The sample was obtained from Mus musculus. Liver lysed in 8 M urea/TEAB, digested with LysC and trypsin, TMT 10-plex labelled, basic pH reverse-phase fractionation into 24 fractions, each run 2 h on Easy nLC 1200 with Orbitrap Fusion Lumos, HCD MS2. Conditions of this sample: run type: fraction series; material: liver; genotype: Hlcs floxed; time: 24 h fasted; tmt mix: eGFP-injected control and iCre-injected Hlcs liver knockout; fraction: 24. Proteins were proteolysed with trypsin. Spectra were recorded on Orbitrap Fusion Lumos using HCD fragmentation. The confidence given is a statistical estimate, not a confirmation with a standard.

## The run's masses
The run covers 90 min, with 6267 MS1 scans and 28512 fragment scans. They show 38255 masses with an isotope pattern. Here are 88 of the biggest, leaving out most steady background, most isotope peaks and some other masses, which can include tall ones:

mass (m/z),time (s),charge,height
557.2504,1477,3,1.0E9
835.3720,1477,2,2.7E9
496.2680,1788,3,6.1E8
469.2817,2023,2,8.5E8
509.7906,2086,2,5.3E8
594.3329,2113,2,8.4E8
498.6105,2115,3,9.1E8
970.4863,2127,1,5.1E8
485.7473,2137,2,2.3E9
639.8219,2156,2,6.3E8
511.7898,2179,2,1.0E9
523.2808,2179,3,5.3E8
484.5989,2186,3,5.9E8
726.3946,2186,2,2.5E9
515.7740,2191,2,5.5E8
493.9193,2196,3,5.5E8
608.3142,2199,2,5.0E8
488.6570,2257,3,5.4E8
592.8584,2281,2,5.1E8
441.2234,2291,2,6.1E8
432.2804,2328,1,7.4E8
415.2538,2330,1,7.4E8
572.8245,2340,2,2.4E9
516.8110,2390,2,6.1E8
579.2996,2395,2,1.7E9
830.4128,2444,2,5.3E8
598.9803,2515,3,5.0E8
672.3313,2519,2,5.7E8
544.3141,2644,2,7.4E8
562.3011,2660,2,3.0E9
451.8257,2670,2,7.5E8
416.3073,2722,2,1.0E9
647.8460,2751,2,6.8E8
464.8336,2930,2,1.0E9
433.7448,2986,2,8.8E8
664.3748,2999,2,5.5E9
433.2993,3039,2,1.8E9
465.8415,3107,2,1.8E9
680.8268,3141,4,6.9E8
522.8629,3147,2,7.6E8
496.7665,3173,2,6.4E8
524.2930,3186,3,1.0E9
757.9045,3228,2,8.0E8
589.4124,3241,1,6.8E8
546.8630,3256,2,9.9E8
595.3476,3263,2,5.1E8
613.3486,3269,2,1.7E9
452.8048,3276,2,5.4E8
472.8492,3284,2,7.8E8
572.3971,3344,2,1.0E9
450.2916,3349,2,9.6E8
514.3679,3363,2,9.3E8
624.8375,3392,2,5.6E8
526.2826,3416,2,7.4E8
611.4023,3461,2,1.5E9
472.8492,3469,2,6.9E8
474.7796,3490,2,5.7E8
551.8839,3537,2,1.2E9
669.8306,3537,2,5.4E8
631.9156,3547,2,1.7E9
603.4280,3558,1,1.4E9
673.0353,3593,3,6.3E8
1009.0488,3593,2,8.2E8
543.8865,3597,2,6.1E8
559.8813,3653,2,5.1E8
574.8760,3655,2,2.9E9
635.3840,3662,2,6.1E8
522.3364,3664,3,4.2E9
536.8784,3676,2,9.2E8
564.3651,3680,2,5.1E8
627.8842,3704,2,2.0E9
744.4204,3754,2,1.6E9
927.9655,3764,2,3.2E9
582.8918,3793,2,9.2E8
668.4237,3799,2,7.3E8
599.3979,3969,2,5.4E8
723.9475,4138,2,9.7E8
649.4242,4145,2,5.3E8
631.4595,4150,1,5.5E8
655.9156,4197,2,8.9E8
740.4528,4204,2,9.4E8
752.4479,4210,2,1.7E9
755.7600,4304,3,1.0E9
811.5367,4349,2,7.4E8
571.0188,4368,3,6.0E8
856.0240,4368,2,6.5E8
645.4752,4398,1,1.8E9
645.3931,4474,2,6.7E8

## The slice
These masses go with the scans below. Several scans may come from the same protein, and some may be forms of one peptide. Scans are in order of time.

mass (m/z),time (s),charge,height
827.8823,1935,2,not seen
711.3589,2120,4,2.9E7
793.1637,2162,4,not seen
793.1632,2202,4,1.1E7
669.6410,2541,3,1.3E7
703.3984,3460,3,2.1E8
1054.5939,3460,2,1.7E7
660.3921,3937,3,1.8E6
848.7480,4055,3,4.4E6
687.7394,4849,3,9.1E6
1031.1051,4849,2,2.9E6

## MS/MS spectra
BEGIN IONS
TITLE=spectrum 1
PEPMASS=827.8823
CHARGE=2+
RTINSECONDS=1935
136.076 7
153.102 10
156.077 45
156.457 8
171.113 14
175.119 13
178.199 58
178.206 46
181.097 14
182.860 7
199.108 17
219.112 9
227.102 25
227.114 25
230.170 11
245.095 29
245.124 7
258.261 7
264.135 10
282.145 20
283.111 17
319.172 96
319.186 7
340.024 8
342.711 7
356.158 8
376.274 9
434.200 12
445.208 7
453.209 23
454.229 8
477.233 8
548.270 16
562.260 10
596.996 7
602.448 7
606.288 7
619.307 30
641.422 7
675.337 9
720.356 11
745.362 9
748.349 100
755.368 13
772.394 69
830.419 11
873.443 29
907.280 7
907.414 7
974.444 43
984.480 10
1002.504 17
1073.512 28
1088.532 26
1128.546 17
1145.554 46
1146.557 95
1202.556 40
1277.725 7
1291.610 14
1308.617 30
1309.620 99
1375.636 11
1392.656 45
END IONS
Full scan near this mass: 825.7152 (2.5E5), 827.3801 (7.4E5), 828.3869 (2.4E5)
Best match: [TMT6plex]-SC[Carbamidomethyl]AAEPEVEPEAH, 99%
Marked peaks:
- 156.077: y(1)+
- 227.114: y(2)+
- 230.170: tag ion
- 356.158: y(3)+
- 445.208: y(8)-H2O++
- 453.209: y(4)+
- 477.233: b(2)+
- 548.270: b(3)+
- 619.307: b(4)+
- 720.356: a(5)+
- 748.349: b(5)+
- 907.414: y(8)+
- 974.444: b(7)+
- 1073.512: b(8)+
- 1202.556: b(9)+

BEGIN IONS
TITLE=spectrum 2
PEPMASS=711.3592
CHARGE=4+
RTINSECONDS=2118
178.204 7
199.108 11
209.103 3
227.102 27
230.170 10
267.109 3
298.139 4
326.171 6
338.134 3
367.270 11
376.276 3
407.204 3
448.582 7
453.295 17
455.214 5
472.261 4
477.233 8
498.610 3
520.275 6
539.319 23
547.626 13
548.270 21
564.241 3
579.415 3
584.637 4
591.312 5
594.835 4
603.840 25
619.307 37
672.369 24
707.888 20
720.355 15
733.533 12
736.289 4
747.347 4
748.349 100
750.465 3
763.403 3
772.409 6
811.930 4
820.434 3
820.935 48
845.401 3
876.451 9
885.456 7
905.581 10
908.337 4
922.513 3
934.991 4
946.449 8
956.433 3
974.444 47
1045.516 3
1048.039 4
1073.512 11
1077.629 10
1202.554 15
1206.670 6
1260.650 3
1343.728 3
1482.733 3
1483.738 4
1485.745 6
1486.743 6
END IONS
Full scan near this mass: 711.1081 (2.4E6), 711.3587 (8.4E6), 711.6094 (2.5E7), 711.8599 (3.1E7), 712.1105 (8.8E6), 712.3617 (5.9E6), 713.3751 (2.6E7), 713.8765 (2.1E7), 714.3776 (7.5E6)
Relative to scan 1, the neutral mass is about 1187.66 Da heavier. Shared peaks include scan 1's b(2)+, b(3)+, b(4)+, b(5)+, b(7)+, b(8)+ and b(9)+. Shifted by that mass: scan 1's y(1)+ to 1343.728 (y(8)+ here).
Best match: [TMT6plex]-SC[Carbamidomethyl]AAEPEVEPEAHEGDGDK[TMT6plex]K[TMT6plex], 99%
Marked peaks:
- 199.108: int. EP-CO
- 209.103: int. AH
- 227.102: int. EP
- 230.170: tag ion
- 267.109: int. HE
- 298.139: int. AEP
- 326.171: int. PEV
- 367.270: y(2)++
- 376.276: y(1)+
- 448.582: y(8)+++
- 453.295: y(4)++
- 455.214: int. EPEV
- 472.261: y(9)+++
- 477.233: b(2)+
- 520.275: a(3)+
- 539.319: y(6)++
- 547.626: y(11)+++
- 548.270: b(3)+
- 564.241: int. PEAHE
- 591.312: a(4)+
- 594.835: y(7)-H2O++
- 603.840: y(7)++
- 619.307: b(4)+
- 672.369: y(8)++
- 707.888: y(9)++
- 720.355: a(5)+
- 733.533: y(2)+
- 748.349: b(5)+
- 763.403: y(10)-H2O++
- 772.409: y(10)++
- 811.930: y(11)-H2O++
- 820.935: y(11)++
- 845.401: b(6)+
- 876.451: y(12)-H2O++
- 885.456: y(12)++
- 905.581: y(4)+
- 934.991: y(13)++
- 946.449: a(7)+
- 956.433: b(7)-H2O+
- 974.444: b(7)+
- 1045.516: a(8)+
- 1048.039: y(15)++
- 1073.512: b(8)+
- 1077.629: y(6)+
- 1202.554: b(9)+
- 1206.670: y(7)+
- 1343.728: y(8)+

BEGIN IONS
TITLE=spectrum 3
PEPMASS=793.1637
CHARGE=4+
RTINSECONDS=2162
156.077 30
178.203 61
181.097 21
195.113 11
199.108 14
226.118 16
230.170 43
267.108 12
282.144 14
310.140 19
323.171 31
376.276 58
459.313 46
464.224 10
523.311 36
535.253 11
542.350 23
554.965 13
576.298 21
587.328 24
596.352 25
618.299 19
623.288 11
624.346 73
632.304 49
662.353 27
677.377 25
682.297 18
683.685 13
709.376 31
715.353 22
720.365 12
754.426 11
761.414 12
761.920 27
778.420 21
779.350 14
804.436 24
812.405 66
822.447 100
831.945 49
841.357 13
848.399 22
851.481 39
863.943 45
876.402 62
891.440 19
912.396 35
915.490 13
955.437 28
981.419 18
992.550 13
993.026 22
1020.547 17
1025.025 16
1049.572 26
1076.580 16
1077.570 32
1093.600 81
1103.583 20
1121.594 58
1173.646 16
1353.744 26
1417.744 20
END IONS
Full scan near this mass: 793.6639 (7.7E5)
Best match: RPTTPAPTPTTPPQPPDPSK[TMT6plex]PPPGPM[Oxidation]QH, 70%; or RPTTPAPTPTTPPQPPDPSK[TMT6plex]PPP[Oxidation]GPMQH, 20%
Marked peaks under the best match:
- 156.077: y(1)+
- 230.170: tag ion
- 267.108: y(2)-NH3+
- 310.140: int. PPD
- 323.171: int. PPQ
- 464.224: y(4)-CH4SO+
- 535.253: int. PQPPD
- 542.350: int. PSK[TMT6plex]
- 576.298: y(14)+++
- 596.352: a(6)+
- 618.299: y(6)-CH4SO+
- 624.346: b(6)+
- 632.304: int. PPQPPD
- 677.377: y(11)-CH4SO++
- 682.297: y(6)+
- 683.685: y(17)+++
- 709.376: y(11)++
- 715.353: y(7)-CH4SO+
- 754.426: int. PDPSK[TMT6plex]
- 779.350: y(7)+
- 804.436: b(8)-H2O+
- 812.405: y(8)-CH4SO+
- 822.447: b(8)+
- 831.945: y(14)-CH4SO++
- 851.481: int. PPDPSK[TMT6plex]
- 863.943: y(14)++
- 876.402: y(8)+
- 992.550: a(10)+
- 993.026: y(17)-CH4SO++
- 1020.547: b(10)+
- 1025.025: y(17)++
- 1093.600: a(11)+
- 1103.583: b(11)-H2O+
- 1121.594: b(11)+
- 1353.744: y(11)-CH4SO+
- 1417.744: y(11)+

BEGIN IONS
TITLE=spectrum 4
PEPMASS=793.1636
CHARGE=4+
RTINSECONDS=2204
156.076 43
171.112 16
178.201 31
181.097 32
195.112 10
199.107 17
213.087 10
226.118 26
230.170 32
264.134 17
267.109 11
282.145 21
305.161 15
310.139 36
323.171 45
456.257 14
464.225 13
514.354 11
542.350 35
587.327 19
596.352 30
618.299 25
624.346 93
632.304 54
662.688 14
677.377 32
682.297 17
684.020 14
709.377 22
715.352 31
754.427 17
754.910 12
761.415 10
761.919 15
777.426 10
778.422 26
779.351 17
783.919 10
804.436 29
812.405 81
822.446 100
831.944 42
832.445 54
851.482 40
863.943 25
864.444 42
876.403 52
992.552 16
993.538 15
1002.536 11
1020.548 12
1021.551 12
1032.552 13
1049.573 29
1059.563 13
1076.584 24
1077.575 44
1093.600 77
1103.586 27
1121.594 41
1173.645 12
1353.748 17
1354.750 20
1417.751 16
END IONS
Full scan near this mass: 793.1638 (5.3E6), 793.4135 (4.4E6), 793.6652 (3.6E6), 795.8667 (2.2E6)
Best match: RPTTPAPTPTTPPQPPDPSK[TMT6plex]PPPGPM[Oxidation]QH, 65%; or RPTTPAPTPTTPPQPPDPSK[TMT6plex]PPP[Oxidation]GPMQH, 20%
Marked peaks under the best match:
- 156.076: y(1)+
- 230.170: tag ion
- 267.109: y(2)-NH3+
- 310.139: int. PPD
- 323.171: int. PPQ
- 456.257: b(4)+
- 464.225: y(4)-CH4SO+
- 542.350: int. PSK[TMT6plex]
- 596.352: a(6)+
- 618.299: y(6)-CH4SO+
- 624.346: b(6)+
- 632.304: int. PPQPPD
- 677.377: y(11)-CH4SO++
- 682.297: y(6)+
- 709.377: y(11)++
- 715.352: y(7)-CH4SO+
- 754.427: int. PDPSK[TMT6plex]
- 779.351: y(7)+
- 804.436: b(8)-H2O+
- 812.405: y(8)-CH4SO+
- 822.446: b(8)+
- 831.944: y(14)-CH4SO++
- 832.445: y(14)-CH4SO++ 13C
- 851.482: int. PPDPSK[TMT6plex]
- 863.943: y(14)++
- 864.444: y(14)++ 13C
- 876.403: y(8)+
- 992.552: a(10)+
- 1002.536: b(10)-H2O+
- 1020.548: b(10)+
- 1021.551: b(10)+ 13C
- 1093.600: a(11)+
- 1103.586: b(11)-H2O+
- 1121.594: b(11)+
- 1353.748: y(11)-CH4SO+
- 1354.750: y(11)-CH4SO+ 13C
- 1417.751: y(11)+

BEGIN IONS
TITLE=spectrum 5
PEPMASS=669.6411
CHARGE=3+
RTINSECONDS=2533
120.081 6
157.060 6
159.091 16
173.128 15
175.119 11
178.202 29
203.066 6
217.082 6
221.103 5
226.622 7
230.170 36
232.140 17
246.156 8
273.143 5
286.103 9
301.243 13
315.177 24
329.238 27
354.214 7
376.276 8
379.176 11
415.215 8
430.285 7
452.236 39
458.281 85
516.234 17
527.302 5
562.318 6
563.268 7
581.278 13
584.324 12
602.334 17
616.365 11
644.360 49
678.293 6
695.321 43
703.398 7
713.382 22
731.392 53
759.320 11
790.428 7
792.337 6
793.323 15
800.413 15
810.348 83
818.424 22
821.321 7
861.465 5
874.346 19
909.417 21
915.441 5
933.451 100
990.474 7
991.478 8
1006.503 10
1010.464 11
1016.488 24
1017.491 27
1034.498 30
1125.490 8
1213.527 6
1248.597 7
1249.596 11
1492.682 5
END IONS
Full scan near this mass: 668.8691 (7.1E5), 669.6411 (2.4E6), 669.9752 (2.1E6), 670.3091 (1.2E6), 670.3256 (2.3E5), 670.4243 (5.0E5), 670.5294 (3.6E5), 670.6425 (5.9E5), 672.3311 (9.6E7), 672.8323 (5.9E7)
Best match: [TMT6plex]-VEWSSDTVDNEHM[Oxidation]GR, 99%
Marked peaks:
- 159.091: Imm-W
- 175.119: y(1)+
- 203.066: int. SD
- 217.082: int. DT
- 230.170: tag ion
- 232.140: y(2)+
- 301.243: a(1)+
- 315.177: y(3)-CH4SO+
- 329.238: b(1)+
- 379.176: y(3)+
- 430.285: a(2)+
- 452.236: y(4)-CH4SO+
- 458.281: b(2)+
- 516.234: y(4)+
- 581.278: y(5)-CH4SO+
- 616.365: a(3)+
- 644.360: b(3)+
- 695.321: y(6)-CH4SO+
- 703.398: a(4)+
- 713.382: b(4)-H2O+
- 731.392: b(4)+
- 759.320: y(6)+
- 790.428: a(5)+
- 800.413: b(5)-H2O+
- 810.348: y(7)-CH4SO+
- 818.424: b(5)+
- 874.346: y(7)+
- 909.417: y(8)-CH4SO+
- 915.441: b(6)-H2O+
- 933.451: b(6)+
- 1006.503: a(7)+
- 1010.464: y(9)-CH4SO+
- 1016.488: b(7)-H2O+
- 1017.491: b(7)-H2O+ 13C
- 1034.498: b(7)+
- 1125.490: y(10)-CH4SO+
- 1248.597: b(9)+
- 1249.596: b(9)+ 13C

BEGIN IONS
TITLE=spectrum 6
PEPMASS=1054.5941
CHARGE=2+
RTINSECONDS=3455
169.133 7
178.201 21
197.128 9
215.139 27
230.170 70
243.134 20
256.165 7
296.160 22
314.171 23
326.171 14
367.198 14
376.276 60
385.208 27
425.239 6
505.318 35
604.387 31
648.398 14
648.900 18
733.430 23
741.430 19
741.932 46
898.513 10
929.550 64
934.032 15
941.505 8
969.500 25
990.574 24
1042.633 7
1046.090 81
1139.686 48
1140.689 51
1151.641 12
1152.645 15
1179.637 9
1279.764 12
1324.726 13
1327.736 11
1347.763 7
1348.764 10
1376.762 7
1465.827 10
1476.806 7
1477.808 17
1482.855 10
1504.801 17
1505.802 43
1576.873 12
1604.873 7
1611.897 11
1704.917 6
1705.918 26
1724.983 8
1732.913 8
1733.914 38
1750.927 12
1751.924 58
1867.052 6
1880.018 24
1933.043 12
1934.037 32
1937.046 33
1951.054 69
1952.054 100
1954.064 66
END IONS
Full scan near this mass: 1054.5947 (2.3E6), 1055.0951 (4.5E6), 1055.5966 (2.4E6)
Best match: EIAALEGERPLPVEVEK[TMT6plex], 99%
Marked peaks:
- 215.139: a(2)+
- 230.170: tag ion
- 243.134: b(2)+
- 256.165: int. IAA
- 296.160: b(3)-H2O+
- 314.171: b(3)+
- 326.171: int. PVE
- 367.198: b(4)-H2O+
- 376.276: y(1)+
- 385.208: b(4)+
- 425.239: int. PVEV
- 505.318: y(2)+
- 604.387: y(3)+
- 648.398: y(9)++
- 648.900: y(9)++ 13C
- 733.430: y(4)+
- 741.430: y(11)++
- 929.550: y(6)+
- 941.505: a(9)+
- 969.500: b(9)+
- 1042.633: y(7)+
- 1046.090: precursor-NH3++
- 1139.686: y(8)+
- 1140.689: y(8)+ 13C
- 1151.641: a(11)+
- 1152.645: a(11)+ 13C
- 1179.637: b(11)+
- 1476.806: a(14)+
- 1504.801: b(14)+
- 1704.917: a(16)+
- 1732.913: b(16)+

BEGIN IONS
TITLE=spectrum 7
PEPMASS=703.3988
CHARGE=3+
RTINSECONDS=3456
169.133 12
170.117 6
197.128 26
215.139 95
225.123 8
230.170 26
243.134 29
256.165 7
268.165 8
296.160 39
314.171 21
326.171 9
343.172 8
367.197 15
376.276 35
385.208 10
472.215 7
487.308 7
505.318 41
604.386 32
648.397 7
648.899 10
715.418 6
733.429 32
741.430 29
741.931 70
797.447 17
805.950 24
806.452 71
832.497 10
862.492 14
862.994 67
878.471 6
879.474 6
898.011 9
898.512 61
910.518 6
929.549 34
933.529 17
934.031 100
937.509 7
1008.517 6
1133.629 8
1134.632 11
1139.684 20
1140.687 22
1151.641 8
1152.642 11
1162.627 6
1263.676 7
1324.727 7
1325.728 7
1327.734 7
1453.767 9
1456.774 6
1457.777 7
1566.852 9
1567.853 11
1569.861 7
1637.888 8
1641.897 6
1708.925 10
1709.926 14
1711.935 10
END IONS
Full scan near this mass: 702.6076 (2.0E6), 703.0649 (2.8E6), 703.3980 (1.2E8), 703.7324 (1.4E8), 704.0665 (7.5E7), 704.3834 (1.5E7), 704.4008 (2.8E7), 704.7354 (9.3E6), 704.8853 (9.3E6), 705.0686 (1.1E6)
The same neutral mass as scan 6, at another charge and at about the same time. The peaks in common include scan 6's y(1)+, y(2)+, y(3)+, y(4)+, y(6)+, y(8)+, y(9)++ and y(11)++.
Best match: EIAALEGERPLPVEVEK[TMT6plex], 99%
Marked peaks:
- 169.133: int. PV-CO
- 197.128: int. PV
- 215.139: a(2)+
- 225.123: b(2)-H2O+
- 230.170: tag ion
- 243.134: b(2)+
- 256.165: int. IAA
- 296.160: b(3)-H2O+
- 314.171: b(3)+
- 326.171: int. PVE
- 343.172: int. GER
- 367.197: b(4)-H2O+
- 376.276: y(1)+
- 385.208: b(4)+
- 472.215: int. EGER
- 487.308: y(2)-H2O+
- 505.318: y(2)+
- 604.386: y(3)+
- 648.397: y(9)++
- 648.899: y(9)++ 13C
- 715.418: y(4)-H2O+
- 733.429: y(4)+
- 741.430: y(11)++
- 805.950: y(12)++
- 832.497: y(5)+
- 862.492: y(13)++
- 898.011: y(14)++
- 929.549: y(6)+
- 933.529: y(15)++
- 1139.684: y(8)+
- 1140.687: y(8)+ 13C

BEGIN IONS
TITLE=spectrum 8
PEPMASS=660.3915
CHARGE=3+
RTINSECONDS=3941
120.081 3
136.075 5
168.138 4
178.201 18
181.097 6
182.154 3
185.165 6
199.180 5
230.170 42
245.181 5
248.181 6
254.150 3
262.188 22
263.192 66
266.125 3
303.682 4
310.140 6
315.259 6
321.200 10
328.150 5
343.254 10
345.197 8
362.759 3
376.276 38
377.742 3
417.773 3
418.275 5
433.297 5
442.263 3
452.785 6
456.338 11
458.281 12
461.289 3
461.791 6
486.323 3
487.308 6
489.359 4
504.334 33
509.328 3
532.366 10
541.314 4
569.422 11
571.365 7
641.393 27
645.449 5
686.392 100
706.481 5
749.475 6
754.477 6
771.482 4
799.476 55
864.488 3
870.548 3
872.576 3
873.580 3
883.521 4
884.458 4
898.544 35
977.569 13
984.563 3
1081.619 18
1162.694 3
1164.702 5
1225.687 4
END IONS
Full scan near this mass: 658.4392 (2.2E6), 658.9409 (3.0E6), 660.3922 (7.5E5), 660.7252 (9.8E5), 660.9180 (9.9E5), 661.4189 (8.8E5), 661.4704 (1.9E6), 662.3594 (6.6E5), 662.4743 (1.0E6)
Best match: [TMT6plex]-DILDIVPTEIHQK[TMT6plex], 99%
Marked peaks:
- 230.170: tag ion
- 266.125: int. HQ
- 310.140: int. PTE-H2O
- 321.200: y(3)++
- 328.150: int. PTE
- 345.197: b(1)+
- 376.276: y(1)+
- 377.742: y(4)++
- 442.263: y(5)++
- 458.281: b(2)+
- 486.323: y(2)-H2O+
- 487.308: y(2)-NH3+
- 504.334: y(2)+
- 541.314: y(7)++
- 571.365: b(3)+
- 641.393: y(3)+
- 686.392: b(4)+
- 754.477: y(4)+
- 771.482: a(5)+
- 799.476: b(5)+
- 870.548: a(6)+
- 883.521: y(5)+
- 898.544: b(6)+
- 984.563: y(6)+
- 1081.619: y(7)+
- 1225.687: b(9)+

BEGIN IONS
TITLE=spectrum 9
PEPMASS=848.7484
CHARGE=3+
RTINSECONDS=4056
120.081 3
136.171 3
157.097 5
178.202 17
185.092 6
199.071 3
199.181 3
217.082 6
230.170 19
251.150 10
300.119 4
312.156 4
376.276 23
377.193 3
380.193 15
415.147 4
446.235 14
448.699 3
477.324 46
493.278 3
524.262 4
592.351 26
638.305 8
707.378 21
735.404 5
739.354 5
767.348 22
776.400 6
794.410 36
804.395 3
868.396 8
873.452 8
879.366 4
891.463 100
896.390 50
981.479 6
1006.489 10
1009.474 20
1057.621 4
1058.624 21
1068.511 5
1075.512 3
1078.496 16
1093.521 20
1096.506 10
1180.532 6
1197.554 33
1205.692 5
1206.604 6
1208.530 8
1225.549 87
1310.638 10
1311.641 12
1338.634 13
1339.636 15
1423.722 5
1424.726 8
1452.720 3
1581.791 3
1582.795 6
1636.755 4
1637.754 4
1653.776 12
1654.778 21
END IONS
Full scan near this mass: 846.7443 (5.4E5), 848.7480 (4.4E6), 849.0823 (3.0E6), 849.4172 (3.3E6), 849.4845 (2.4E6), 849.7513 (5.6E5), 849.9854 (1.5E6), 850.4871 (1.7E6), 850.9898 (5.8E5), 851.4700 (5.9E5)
Best match: RGYFNEELSEILSDPSDDTK[TMT6plex], 99%
Marked peaks:
- 120.081: Imm-F
- 157.097: int. PS-CO
- 185.092: int. PS
- 199.071: int. SE-H2O
- 217.082: int. SE
- 230.170: tag ion
- 300.119: int. SDP
- 376.276: y(1)+
- 377.193: b(3)+
- 415.147: int. DPSD
- 446.235: y(6)++
- 448.699: b(7)++
- 477.324: y(2)+
- 524.262: b(4)+
- 592.351: y(3)+
- 638.305: b(5)+
- 707.378: y(4)+
- 739.354: a(6)+
- 767.348: b(6)+
- 776.400: y(5)-H2O+
- 794.410: y(5)+
- 868.396: a(7)+
- 873.452: y(6)-H2O+
- 879.366: b(7)-NH3+
- 891.463: y(6)+
- 896.390: b(7)+
- 981.479: a(8)+
- 1006.489: y(7)+
- 1009.474: b(8)+
- 1068.511: a(9)+
- 1075.512: y(8)-H2O+
- 1078.496: b(9)-H2O+
- 1093.521: y(8)+
- 1096.506: b(9)+
- 1197.554: a(10)+
- 1206.604: y(9)+
- 1208.530: b(10)-NH3+
- 1225.549: b(10)+
- 1310.638: a(11)+
- 1311.641: a(11)+ 13C
- 1338.634: b(11)+
- 1339.636: b(11)+ 13C
- 1636.755: b(14)-NH3+
- 1637.754: b(14)-NH3+ 13C
- 1653.776: b(14)+
- 1654.778: b(14)+ 13C

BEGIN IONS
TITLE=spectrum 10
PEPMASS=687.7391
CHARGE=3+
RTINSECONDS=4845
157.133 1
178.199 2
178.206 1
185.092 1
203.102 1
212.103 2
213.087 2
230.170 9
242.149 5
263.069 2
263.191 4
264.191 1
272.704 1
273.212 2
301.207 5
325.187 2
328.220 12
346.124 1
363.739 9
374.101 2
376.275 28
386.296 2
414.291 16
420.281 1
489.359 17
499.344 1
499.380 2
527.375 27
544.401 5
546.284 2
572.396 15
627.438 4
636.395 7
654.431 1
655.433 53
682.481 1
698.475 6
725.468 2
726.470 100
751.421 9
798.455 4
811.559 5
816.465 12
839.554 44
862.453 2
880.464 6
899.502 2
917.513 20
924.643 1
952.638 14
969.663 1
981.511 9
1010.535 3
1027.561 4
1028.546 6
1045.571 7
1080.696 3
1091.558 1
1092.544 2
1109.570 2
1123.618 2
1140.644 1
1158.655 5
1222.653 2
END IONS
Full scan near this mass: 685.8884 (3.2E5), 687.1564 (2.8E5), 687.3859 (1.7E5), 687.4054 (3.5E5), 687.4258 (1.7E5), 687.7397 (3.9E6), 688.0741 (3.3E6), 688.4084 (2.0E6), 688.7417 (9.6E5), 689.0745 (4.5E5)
Best match: [TMT6plex]-ALLQAILQTEDM[Oxidation]LK[TMT6plex], 99%
Marked peaks:
- 230.170: tag ion
- 242.149: int. LQ
- 263.069: int. DM[Oxidation]
- 273.212: a(1)+
- 301.207: b(1)+
- 346.124: int. TED
- 376.275: y(1)+
- 386.296: a(2)+
- 414.291: b(2)+
- 489.359: y(2)+
- 499.380: a(3)+
- 527.375: b(3)+
- 546.284: y(7)-H2O++
- 572.396: y(3)-CH4SO+
- 627.438: a(4)+
- 636.395: y(3)+
- 655.433: b(4)+
- 698.475: a(5)+
- 726.470: b(5)+
- 751.421: y(4)+
- 811.559: a(6)+
- 816.465: y(5)-CH4SO+
- 839.554: b(6)+
- 862.453: y(5)-H2O+
- 880.464: y(5)+
- 917.513: y(6)-CH4SO+
- 924.643: a(7)+
- 952.638: b(7)+
- 981.511: y(6)+
- 1045.571: y(7)-CH4SO+
- 1080.696: b(8)+
- 1091.558: y(7)-H2O+
- 1092.544: y(7)-NH3+
- 1109.570: y(7)+
- 1158.655: y(8)-CH4SO+
- 1222.653: y(8)+

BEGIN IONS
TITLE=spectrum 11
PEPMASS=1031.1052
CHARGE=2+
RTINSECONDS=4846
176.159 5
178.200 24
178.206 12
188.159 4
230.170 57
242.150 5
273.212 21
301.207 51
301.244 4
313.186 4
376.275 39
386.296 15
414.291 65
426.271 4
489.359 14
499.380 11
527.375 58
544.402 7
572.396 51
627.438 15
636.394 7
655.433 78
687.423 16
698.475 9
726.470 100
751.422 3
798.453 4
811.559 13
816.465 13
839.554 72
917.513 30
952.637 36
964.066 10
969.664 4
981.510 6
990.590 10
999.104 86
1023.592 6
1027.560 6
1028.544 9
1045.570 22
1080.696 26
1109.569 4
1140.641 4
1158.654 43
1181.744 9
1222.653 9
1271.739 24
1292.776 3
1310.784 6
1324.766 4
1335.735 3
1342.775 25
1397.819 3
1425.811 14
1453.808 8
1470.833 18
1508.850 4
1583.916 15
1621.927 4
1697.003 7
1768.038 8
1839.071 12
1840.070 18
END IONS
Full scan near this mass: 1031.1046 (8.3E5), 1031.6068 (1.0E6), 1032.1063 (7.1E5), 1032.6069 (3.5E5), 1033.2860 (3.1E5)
The same neutral mass as scan 10, at another charge and at about the same time. Shared peaks include scan 10's b(8)+, y(1)+, y(2)+, y(3)+, y(4)+, y(6)+, y(7)+ and y(8)+.
Best match: [TMT6plex]-ALLQAILQTEDM[Oxidation]LK[TMT6plex], 99%
Marked peaks:
- 230.170: tag ion
- 242.150: int. LQ
- 273.212: a(1)+
- 301.207: b(1)+
- 313.186: int. LQA
- 376.275: y(1)+
- 386.296: a(2)+
- 414.291: b(2)+
- 426.271: int. LLQA
- 489.359: y(2)+
- 499.380: a(3)+
- 527.375: b(3)+
- 572.396: y(3)-CH4SO+
- 627.438: a(4)+
- 636.394: y(3)+
- 655.433: b(4)+
- 687.423: y(4)-CH4SO+
- 698.475: a(5)+
- 726.470: b(5)+
- 751.422: y(4)+
- 811.559: a(6)+
- 816.465: y(5)-CH4SO+
- 839.554: b(6)+
- 917.513: y(6)-CH4SO+
- 952.637: b(7)+
- 981.510: y(6)+
- 999.104: precursor-CH4SO++
- 1045.570: y(7)-CH4SO+
- 1080.696: b(8)+
- 1109.569: y(7)+
- 1158.654: y(8)-CH4SO+
- 1181.744: b(9)+
- 1222.653: y(8)+
- 1271.739: y(9)-CH4SO+
- 1292.776: b(10)-H2O+
- 1310.784: b(10)+
- 1335.735: y(9)+
- 1342.775: y(10)-CH4SO+
- 1397.819: a(11)+
- 1425.811: b(11)+
- 1470.833: y(11)-CH4SO+
- 1508.850: b(12)-CH4SO+
- 1583.916: y(12)-CH4SO+
- 1621.927: b(13)-CH4SO+
- 1697.003: y(13)-CH4SO+

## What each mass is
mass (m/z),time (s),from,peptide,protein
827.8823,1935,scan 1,[TMT6plex]-SC[Carbamidomethyl]AAEPEVEPEAH,Hdgf
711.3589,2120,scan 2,[TMT6plex]-SC[Carbamidomethyl]AAEPEVEPEAHEGDGDK[TMT6plex]K[TMT6plex],Hdgf
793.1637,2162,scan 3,RPTTPAPTPTTPPQPPDPSK[TMT6plex]PPPGPM[Oxidation]QH (site uncertain),Ppp1r11
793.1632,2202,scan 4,RPTTPAPTPTTPPQPPDPSK[TMT6plex]PPPGPM[Oxidation]QH (site uncertain),Ppp1r11
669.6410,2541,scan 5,[TMT6plex]-VEWSSDTVDNEHM[Oxidation]GR,Ppp1r11
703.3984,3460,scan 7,EIAALEGERPLPVEVEK[TMT6plex],Hdgf
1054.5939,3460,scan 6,EIAALEGERPLPVEVEK[TMT6plex],Hdgf
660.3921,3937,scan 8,[TMT6plex]-DILDIVPTEIHQK[TMT6plex],Fbp1
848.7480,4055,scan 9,RGYFNEELSEILSDPSDDTK[TMT6plex],Dsp
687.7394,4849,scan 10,[TMT6plex]-ALLQAILQTEDM[Oxidation]LK[TMT6plex],Dsp
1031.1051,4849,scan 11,[TMT6plex]-ALLQAILQTEDM[Oxidation]LK[TMT6plex],Dsp

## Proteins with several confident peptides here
- Scans 1, 2, 6 and 7: 3 peptides of Hepatoma-derived growth factor (Hdgf, P51859). These scans cover residues 107-126 and 181-197 of its 237 residues.
- Scans 3, 4 and 5: 2 peptides of E3 ubiquitin-protein ligase PPP1R11 (Ppp1r11, A5A4Y9). These scans cover residues 46-60 and 104-131 of its 131 residues.
- Scans 9, 10 and 11: 2 peptides of Desmoplakin (Dsp, E9Q557). These scans cover residues 784-797 and 2406-2425 of its 2883 residues.